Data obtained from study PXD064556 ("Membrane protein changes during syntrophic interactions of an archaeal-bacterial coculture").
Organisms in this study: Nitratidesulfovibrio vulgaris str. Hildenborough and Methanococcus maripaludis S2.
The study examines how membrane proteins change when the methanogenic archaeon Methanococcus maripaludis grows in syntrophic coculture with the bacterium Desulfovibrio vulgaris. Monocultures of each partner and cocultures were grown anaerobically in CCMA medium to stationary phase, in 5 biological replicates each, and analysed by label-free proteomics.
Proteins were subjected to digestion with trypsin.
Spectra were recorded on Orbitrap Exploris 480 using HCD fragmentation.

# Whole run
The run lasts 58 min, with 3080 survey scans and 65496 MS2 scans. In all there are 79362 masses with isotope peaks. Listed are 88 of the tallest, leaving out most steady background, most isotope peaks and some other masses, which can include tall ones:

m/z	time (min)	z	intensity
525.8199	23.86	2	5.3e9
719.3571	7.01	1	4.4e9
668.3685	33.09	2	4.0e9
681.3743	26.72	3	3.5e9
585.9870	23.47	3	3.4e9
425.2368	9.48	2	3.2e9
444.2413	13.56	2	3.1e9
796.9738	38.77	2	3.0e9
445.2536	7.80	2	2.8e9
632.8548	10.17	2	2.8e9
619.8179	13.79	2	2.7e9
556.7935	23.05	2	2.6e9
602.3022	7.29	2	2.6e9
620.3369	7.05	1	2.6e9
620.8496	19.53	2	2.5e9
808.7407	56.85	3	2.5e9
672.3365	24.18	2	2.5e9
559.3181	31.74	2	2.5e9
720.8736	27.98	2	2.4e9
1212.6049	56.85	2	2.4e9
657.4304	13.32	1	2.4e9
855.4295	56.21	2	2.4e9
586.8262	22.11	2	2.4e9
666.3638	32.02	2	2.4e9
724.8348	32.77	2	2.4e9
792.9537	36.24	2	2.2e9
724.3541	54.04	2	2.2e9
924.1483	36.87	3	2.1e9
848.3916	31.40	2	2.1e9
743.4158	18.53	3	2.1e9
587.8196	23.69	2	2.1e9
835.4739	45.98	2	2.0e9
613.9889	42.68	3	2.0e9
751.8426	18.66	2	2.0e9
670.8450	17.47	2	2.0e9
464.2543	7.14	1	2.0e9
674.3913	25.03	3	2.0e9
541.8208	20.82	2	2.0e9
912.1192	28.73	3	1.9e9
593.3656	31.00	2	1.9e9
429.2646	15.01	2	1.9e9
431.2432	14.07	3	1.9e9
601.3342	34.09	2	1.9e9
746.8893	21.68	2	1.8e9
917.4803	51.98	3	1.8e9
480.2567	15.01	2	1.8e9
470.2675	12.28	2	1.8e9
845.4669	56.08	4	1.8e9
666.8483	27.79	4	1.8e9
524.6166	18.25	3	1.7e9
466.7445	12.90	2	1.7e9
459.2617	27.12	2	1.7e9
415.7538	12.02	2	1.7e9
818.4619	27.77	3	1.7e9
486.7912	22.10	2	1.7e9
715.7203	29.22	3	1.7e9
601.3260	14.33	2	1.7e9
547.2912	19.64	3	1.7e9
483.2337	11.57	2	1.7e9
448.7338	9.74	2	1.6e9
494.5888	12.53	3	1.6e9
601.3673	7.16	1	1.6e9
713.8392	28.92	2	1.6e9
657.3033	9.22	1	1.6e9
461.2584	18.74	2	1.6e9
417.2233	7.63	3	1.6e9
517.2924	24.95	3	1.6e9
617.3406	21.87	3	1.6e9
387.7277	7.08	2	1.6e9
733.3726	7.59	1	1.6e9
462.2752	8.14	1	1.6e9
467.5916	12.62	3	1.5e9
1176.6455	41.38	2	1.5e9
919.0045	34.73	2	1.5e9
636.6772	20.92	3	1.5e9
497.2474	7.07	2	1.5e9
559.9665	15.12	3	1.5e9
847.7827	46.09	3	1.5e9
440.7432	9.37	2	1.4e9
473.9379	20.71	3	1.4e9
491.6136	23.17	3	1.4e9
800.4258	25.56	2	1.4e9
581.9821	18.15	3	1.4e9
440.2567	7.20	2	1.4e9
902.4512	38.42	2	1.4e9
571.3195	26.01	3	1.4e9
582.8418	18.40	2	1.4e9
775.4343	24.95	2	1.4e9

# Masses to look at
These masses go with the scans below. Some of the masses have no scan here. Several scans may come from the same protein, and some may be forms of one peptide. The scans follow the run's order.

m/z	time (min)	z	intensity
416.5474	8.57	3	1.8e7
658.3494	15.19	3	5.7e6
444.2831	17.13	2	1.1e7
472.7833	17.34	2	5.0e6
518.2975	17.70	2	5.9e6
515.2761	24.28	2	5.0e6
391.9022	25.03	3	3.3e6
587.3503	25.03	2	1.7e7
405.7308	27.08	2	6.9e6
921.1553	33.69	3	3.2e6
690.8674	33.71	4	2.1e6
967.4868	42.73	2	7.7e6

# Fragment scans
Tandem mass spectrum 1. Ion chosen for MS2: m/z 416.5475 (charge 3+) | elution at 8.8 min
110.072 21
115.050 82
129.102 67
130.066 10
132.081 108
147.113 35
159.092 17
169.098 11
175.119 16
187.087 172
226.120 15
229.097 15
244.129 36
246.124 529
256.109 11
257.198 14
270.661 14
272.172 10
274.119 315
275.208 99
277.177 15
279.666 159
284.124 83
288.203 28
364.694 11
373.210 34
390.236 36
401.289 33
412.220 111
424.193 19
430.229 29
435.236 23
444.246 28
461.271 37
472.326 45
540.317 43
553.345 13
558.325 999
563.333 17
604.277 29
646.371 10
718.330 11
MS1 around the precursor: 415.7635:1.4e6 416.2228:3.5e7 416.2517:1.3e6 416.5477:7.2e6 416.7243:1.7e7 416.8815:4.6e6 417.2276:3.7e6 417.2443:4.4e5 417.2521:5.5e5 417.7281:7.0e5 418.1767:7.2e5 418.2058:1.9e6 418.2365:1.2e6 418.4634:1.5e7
Hits: {"HNTAPYKYPR selected as M+1": "20%", "HN[Deamidated]TAPYKYPR": "20%"}
Protein: Acetyl-CoA synthetase, AMP-forming-related (MMP1274, Q6LXS4), if the peptide is right
Fragment assignments (best match): imm. H = 110.07, y1 = 175.12, y2 = 272.17, y6²⁺ = 412.22, b4 = 424.19, y3 = 435.24, y4 = 563.33

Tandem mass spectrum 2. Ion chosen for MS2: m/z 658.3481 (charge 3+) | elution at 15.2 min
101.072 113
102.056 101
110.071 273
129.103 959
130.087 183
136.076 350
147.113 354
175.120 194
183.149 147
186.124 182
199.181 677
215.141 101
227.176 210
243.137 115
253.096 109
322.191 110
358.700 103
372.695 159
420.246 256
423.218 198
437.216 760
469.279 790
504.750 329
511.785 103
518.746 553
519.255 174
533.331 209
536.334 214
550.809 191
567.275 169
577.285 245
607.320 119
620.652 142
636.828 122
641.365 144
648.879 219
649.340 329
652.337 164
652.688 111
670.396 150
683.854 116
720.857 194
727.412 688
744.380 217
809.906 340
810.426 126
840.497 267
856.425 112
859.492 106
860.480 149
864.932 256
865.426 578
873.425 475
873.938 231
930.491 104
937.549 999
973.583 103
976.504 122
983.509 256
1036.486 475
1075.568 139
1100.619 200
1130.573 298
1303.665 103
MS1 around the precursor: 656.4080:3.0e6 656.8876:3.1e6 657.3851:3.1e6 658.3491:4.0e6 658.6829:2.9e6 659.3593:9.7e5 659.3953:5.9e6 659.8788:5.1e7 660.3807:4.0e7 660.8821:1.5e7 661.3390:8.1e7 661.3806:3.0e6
Hits: {"LIQHDHEYPLGHITTAK": "99%"}
Protein: Acetyl-CoA synthetase, AMP-forming-related (MMP1274, Q6LXS4)
Fragment assignments: imm. Q = 101.07, imm. E = 102.06, imm. H = 110.07, y1-H2O = 129.10, y1-NH3 = 130.09, imm. Y = 136.08, y1 = 147.11, a2 = 199.18, internal IT = 215.14, b2 = 227.18, internal HD = 253.10, b6²⁺ = 372.70, y4 = 420.25, b7²⁺ = 437.22, y9²⁺ = 469.28, b8²⁺ = 518.75, y5 = 533.33, y10²⁺ = 550.81, b9²⁺ = 567.28, b5 = 607.32, y16³⁺ = 620.65, y6 = 670.40, y12²⁺ = 683.85, b12²⁺ = 720.86, y7 = 727.41, b6 = 744.38, y14²⁺ = 809.91, y8 = 840.50, y15-H2O²⁺ = 864.93, y15-NH3²⁺ = 865.43, b7 = 873.43, y15²⁺ = 873.94, y9 = 937.55, b8 = 1036.49, y10 = 1100.62

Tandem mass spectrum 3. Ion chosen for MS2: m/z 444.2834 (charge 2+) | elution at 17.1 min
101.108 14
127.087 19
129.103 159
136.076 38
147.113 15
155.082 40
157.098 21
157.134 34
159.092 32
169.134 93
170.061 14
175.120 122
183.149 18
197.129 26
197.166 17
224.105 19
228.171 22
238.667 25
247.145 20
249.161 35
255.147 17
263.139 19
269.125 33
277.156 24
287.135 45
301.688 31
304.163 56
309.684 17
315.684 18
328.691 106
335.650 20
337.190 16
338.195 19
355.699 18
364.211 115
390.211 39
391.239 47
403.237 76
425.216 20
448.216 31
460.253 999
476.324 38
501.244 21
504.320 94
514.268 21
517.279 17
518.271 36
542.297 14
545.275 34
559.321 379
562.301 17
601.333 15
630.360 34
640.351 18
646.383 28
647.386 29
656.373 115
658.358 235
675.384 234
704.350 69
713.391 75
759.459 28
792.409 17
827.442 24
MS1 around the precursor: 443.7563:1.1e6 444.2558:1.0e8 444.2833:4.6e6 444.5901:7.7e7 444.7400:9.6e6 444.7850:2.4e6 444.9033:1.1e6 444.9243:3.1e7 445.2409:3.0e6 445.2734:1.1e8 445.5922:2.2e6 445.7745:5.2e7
Hits: {"KIKELEK": "40%", "KLGTDLLK": "15%"}
Fragment assignments (best match): a1 = 101.11, y1-H2O = 129.10, y1 = 147.11, y5 = 646.38, y6 = 759.46
Likely also present: KVYINGPVGVER (3+, m/z 444.25): y1 = 175.12, b2 = 228.17, y2 = 304.16, y4 = 460.25, b4 = 504.32, y5 = 559.32, y6 = 656.37, b6 = 675.38, y7 = 713.39, y8 = 827.44

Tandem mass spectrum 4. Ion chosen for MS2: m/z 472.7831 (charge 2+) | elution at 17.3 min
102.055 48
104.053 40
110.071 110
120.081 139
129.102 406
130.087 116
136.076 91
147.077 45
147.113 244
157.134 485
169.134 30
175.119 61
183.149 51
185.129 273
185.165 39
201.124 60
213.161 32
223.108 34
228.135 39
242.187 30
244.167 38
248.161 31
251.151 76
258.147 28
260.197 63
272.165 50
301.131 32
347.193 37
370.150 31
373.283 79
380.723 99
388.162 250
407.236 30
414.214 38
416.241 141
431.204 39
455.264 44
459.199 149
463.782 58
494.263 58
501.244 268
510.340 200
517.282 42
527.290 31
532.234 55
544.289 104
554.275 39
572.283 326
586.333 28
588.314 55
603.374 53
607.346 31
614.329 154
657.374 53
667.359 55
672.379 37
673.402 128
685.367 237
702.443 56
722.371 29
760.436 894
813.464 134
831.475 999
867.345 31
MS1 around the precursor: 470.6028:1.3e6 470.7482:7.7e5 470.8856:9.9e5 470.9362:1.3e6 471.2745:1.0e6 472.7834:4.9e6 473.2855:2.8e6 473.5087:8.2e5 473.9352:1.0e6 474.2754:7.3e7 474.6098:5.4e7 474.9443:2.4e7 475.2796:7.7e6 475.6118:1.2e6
Hits: {"IPMTELLK": "90%"}
Protein: O-antigen/teichoic acid export membrane protein (HNP86_001546, A0A7J9NWK5)
Fragment assignments: imm. E = 102.06, imm. M = 104.05, y1-H2O = 129.10, y1-NH3 = 130.09, y1 = 147.11, a2 = 183.15, y2-H2O = 242.19, y2 = 260.20, y3 = 373.28, y7-H2O²⁺ = 407.24, y7²⁺ = 416.24, precursor-H2O²⁺ = 463.78, b5-H2O = 554.28, b5 = 572.28, y5 = 603.37, a6 = 657.37, b6-H2O = 667.36, b6 = 685.37, y7-H2O = 813.46, y7 = 831.48

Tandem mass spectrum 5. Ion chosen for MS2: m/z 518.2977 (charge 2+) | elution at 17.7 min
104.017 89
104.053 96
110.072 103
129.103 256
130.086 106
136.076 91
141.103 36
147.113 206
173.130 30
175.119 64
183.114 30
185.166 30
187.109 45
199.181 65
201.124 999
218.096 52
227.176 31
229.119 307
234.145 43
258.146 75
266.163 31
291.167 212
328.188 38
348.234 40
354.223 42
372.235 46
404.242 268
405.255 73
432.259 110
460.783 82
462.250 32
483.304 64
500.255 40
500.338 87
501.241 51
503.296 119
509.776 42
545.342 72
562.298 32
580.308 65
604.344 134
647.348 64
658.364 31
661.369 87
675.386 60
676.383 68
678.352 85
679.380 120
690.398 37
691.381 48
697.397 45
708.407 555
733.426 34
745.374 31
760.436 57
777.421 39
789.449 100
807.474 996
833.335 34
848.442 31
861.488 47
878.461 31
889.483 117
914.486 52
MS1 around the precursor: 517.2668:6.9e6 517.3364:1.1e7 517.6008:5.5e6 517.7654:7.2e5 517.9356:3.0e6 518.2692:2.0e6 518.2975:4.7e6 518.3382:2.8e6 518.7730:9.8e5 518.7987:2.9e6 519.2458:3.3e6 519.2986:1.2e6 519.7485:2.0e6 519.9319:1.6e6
Hits: {"DIVYRIEK": "99%"}
Protein: Acetyl-CoA synthetase, AMP-forming-related (MMP1274, Q6LXS4)
Fragment assignments: y1-H2O = 129.10, y1-NH3 = 130.09, imm. Y = 136.08, y1 = 147.11, a2 = 201.12, b2 = 229.12, y2-H2O = 258.15, b3 = 328.19, y6²⁺ = 404.24, y7²⁺ = 460.78, y4 = 545.34, internal YRIE = 562.30, b5 = 647.35, y5-H2O = 690.40, y5-NH3 = 691.38, y5 = 708.41, b6 = 760.44, y6 = 807.47, a7 = 861.49, b7 = 889.48

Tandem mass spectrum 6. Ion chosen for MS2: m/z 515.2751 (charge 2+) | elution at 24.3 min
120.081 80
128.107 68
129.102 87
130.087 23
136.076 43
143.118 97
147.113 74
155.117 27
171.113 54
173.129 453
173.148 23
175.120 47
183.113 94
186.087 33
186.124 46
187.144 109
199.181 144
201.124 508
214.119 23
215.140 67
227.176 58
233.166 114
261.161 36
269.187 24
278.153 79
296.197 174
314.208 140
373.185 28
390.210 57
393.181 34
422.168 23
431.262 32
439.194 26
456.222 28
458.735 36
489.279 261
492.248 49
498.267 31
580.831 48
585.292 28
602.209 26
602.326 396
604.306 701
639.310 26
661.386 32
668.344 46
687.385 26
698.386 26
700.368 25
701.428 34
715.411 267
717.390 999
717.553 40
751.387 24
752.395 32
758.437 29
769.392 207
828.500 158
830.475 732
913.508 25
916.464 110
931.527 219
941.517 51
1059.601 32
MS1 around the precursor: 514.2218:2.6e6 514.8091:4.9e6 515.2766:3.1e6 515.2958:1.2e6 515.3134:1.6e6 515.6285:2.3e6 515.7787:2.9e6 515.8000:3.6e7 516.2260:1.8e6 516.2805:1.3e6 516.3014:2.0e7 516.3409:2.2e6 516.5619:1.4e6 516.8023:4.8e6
Hits: {"IFTFKDMK": "90%"}
Protein: Acetyl-CoA synthetase, AMP-forming-related (MMP1274, Q6LXS4)
Fragment assignments: imm. F = 120.08, y1-H2O = 129.10, y1-NH3 = 130.09, y1 = 147.11, a2 = 233.17, b2 = 261.16, y2 = 278.15, y3 = 393.18, y7²⁺ = 458.74, y5 = 668.34, y6-H2O = 751.39, b6 = 752.40, y6 = 769.39, y7 = 916.46
Likely also present: VTILDVNTR (2+, m/z 515.80): y1 = 175.12, b2 = 201.12, b3 = 314.21, y3 = 390.21, y4 = 489.28, y5 = 604.31, y6 = 717.39, y7 = 830.48, y8 = 931.53

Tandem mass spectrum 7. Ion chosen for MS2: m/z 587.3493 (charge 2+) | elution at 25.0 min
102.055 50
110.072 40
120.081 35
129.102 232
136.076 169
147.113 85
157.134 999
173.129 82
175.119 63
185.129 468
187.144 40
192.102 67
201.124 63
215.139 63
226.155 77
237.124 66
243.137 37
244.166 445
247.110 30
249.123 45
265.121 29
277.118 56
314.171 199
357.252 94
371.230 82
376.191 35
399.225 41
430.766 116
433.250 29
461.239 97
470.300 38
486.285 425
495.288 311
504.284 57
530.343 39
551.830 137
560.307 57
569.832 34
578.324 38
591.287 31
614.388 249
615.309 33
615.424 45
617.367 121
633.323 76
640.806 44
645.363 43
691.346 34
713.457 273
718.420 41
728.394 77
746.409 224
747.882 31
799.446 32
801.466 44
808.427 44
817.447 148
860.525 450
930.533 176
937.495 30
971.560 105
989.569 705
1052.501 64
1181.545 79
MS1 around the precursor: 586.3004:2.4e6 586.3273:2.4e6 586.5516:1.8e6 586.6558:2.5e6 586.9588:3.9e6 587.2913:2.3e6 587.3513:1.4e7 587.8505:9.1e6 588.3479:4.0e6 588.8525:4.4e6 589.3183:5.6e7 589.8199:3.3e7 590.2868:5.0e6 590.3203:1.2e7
Hits: {"AIEFVKELPK": "99%"}
Protein: Acetyl-CoA synthetase, AMP-forming-related (MMP1274, Q6LXS4)
Fragment assignments: imm. E = 102.06, imm. F = 120.08, y1-H2O = 129.10, y1 = 147.11, a2 = 157.13, b2 = 185.13, y2-H2O = 226.16, y2 = 244.17, internal EF-CO = 249.12, internal EF = 277.12, b3 = 314.17, y3 = 357.25, internal KEL = 371.23, y7²⁺ = 430.77, b4 = 461.24, internal VKEL = 470.30, y8²⁺ = 495.29, internal EFVK = 504.28, y9²⁺ = 551.83, b5 = 560.31, y5 = 614.39, y6 = 713.46, b7 = 817.45, y7 = 860.53, b8 = 930.53, y8-H2O = 971.56, y8 = 989.57

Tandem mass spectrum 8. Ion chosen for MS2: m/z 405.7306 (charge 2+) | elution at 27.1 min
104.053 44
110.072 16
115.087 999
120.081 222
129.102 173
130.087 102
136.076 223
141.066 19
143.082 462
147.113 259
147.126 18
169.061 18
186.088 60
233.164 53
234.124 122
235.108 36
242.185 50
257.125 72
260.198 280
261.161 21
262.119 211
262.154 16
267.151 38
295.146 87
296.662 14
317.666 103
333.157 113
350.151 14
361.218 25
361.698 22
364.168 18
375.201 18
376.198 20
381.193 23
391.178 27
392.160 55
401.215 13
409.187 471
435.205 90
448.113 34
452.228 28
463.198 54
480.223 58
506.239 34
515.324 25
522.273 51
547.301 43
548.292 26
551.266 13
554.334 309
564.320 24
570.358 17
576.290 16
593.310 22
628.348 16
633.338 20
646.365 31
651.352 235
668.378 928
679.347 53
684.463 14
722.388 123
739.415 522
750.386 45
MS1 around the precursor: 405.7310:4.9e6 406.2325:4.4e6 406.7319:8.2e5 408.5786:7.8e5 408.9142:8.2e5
Hits: {"AANFFLK": "99%"}
Protein: Acetyl-CoA synthetase, AMP-forming-related (MMP1274, Q6LXS4)
Fragment assignments: a2 = 115.09, imm. F = 120.08, y1-H2O = 129.10, y1-NH3 = 130.09, b2 = 143.08, y1 = 147.11, internal AN = 186.09, internal FL-CO = 233.16, internal NF-CO = 234.12, y2-H2O = 242.19, b3 = 257.13, y2 = 260.20, internal FL = 261.16, internal NF = 262.12, internal FF-CO = 267.15, internal FF = 295.15, internal ANF = 333.16, y6-NH3²⁺ = 361.70, internal NFF = 409.19, internal ANFF = 480.22, internal NFFL = 522.27, b5 = 551.27, y4 = 554.33, y5-NH3 = 651.35, y5 = 668.38, y6-NH3 = 722.39, y6 = 739.42

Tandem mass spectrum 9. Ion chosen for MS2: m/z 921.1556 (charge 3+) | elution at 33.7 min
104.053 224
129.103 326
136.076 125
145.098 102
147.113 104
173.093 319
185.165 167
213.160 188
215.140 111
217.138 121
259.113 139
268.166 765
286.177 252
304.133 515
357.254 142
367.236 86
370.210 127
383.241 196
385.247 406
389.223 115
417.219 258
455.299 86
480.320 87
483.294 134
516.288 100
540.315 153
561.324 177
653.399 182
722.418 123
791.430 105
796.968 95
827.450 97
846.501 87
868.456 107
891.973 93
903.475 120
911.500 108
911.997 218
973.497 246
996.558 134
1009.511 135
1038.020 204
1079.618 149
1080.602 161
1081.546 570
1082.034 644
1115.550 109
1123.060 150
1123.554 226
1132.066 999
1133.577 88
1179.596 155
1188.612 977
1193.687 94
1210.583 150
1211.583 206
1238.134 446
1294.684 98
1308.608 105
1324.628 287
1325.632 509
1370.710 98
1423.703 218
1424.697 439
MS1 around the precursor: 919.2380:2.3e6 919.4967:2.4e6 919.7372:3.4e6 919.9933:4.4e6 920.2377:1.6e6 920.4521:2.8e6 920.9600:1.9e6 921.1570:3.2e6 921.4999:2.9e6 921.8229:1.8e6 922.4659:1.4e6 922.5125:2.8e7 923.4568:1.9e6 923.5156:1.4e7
Hits: {"ATIVLTSEYEASEELKKELQDHVK selected as M+1": "99%"}
Protein: Acetyl-CoA synthetase, AMP-forming-related (MMP1274, Q6LXS4)
Fragment assignments: y1-H2O = 129.10, imm. Y = 136.08, a2 = 145.10, y1 = 147.11, b2 = 173.09, internal IV-CO = 185.17, internal IV = 213.16, internal TI = 215.14, b3-H2O = 268.17, b3 = 286.18, a4 = 357.25, b4-H2O = 367.24, y6²⁺ = 370.21, y3 = 383.24, b4 = 385.25, b5-H2O = 480.32, y14²⁺ = 827.45, y7 = 868.46, y15²⁺ = 891.97, y16²⁺ = 973.50, y8 = 996.56, y17²⁺ = 1038.02, y18²⁺ = 1081.55, y19-H2O²⁺ = 1123.06, y19-H2O²⁺ 13C = 1123.55, y19²⁺ = 1132.07, y20-H2O²⁺ = 1179.60, y20²⁺ = 1188.61, y21²⁺ = 1238.13, y22²⁺ = 1294.68

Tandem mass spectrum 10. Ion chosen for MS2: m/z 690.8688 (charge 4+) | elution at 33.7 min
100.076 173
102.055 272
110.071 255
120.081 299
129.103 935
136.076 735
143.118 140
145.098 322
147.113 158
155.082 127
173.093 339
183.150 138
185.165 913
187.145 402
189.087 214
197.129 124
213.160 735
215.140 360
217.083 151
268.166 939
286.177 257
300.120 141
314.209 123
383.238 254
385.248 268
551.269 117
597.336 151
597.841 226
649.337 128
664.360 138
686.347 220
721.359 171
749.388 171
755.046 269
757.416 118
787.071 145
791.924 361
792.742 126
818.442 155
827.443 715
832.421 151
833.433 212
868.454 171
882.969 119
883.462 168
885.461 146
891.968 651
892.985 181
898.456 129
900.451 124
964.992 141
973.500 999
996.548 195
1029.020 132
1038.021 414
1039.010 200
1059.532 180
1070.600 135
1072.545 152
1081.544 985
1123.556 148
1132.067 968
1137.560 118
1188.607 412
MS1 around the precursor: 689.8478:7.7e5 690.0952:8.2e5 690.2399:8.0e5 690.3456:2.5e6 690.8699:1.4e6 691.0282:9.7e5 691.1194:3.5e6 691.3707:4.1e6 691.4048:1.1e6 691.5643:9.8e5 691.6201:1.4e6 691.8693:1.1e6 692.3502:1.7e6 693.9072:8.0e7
Hits: {"ATIVLTSEYEASEELKKELQDHVK": "99%"}
Protein: Acetyl-CoA synthetase, AMP-forming-related (MMP1274, Q6LXS4)
Fragment assignments: imm. E = 102.06, imm. H = 110.07, y1-H2O = 129.10, imm. Y = 136.08, a2 = 145.10, y1 = 147.11, b2-H2O = 155.08, b2 = 173.09, internal IV-CO = 185.17, internal TI-CO = 187.15, internal TS = 189.09, internal TI-H2O = 197.13, internal IV = 213.16, internal TI = 215.14, internal SE = 217.08, b3-H2O = 268.17, b3 = 286.18, internal TIV = 314.21, y3 = 383.24, b4 = 385.25, y16³⁺ = 649.34, y18³⁺ = 721.36, y19³⁺ = 755.05, y13²⁺ = 791.92, y20³⁺ = 792.74, y14-H2O²⁺ = 818.44, y14²⁺ = 827.44, y7 = 868.45, y15-H2O²⁺ = 882.97, y15-NH3²⁺ = 883.46, y15²⁺ = 891.97, y16-NH3²⁺ = 964.99, y16²⁺ = 973.50, y8 = 996.55, y17-H2O²⁺ = 1029.02, y17²⁺ = 1038.02, b19-NH3²⁺ = 1059.53, y18-H2O²⁺ = 1072.55, y18²⁺ = 1081.54, y20²⁺ = 1188.61

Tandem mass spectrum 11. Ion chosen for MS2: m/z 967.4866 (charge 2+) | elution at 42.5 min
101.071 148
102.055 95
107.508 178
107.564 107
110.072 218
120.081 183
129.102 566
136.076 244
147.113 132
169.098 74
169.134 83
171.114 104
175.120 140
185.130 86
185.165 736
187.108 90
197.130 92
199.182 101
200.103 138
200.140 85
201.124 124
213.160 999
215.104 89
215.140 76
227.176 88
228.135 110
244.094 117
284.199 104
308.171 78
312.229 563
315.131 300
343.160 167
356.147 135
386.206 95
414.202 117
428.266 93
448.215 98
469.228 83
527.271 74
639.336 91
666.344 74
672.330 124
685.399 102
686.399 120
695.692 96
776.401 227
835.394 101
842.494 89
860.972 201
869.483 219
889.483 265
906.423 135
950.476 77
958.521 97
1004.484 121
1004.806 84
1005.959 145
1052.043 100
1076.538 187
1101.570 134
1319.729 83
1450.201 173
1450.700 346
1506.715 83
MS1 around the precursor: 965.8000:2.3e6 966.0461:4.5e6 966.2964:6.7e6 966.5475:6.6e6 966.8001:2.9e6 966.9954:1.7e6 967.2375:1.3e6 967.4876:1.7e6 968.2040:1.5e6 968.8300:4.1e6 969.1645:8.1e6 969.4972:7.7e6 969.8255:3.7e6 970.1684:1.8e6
Hits: no peptide assigned

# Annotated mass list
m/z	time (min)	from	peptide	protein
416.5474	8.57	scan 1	HNTAPYKYPR selected as M+1 (only a guess)	Acetyl-CoA synthetase, AMP-forming-related (Q6LXS4), if the peptide is right
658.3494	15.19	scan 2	LIQHDHEYPLGHITTAK	Acetyl-CoA synthetase, AMP-forming-related (Q6LXS4)
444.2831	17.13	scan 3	KIKELEK (only a guess)	-
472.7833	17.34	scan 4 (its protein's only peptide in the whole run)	IPMTELLK	O-antigen/teichoic acid export membrane protein (A0A7J9NWK5) (rests on one peptide)
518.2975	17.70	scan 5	DIVYRIEK	Acetyl-CoA synthetase, AMP-forming-related (Q6LXS4)
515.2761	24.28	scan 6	IFTFKDMK	Acetyl-CoA synthetase, AMP-forming-related (Q6LXS4)
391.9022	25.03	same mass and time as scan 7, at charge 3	AIEFVKELPK	Acetyl-CoA synthetase, AMP-forming-related (Q6LXS4)
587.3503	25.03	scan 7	AIEFVKELPK	Acetyl-CoA synthetase, AMP-forming-related (Q6LXS4)
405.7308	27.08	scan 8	AANFFLK	Acetyl-CoA synthetase, AMP-forming-related (Q6LXS4)
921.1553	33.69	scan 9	ATIVLTSEYEASEELKKELQDHVK selected as M+1	Acetyl-CoA synthetase, AMP-forming-related (Q6LXS4)
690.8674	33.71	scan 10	ATIVLTSEYEASEELKKELQDHVK	Acetyl-CoA synthetase, AMP-forming-related (Q6LXS4)
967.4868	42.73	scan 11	no label	-

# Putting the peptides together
- Scans 2, 5, 6, 7, 8, 9 and 10: 6 peptides of Acetyl-CoA synthetase, AMP-forming-related (MMP1274, Q6LXS4). These scans cover residues 63-70, 76-82, 126-133, 218-234, 495-518 and 529-538 of its 557 residues. Scan 1 may belong here too.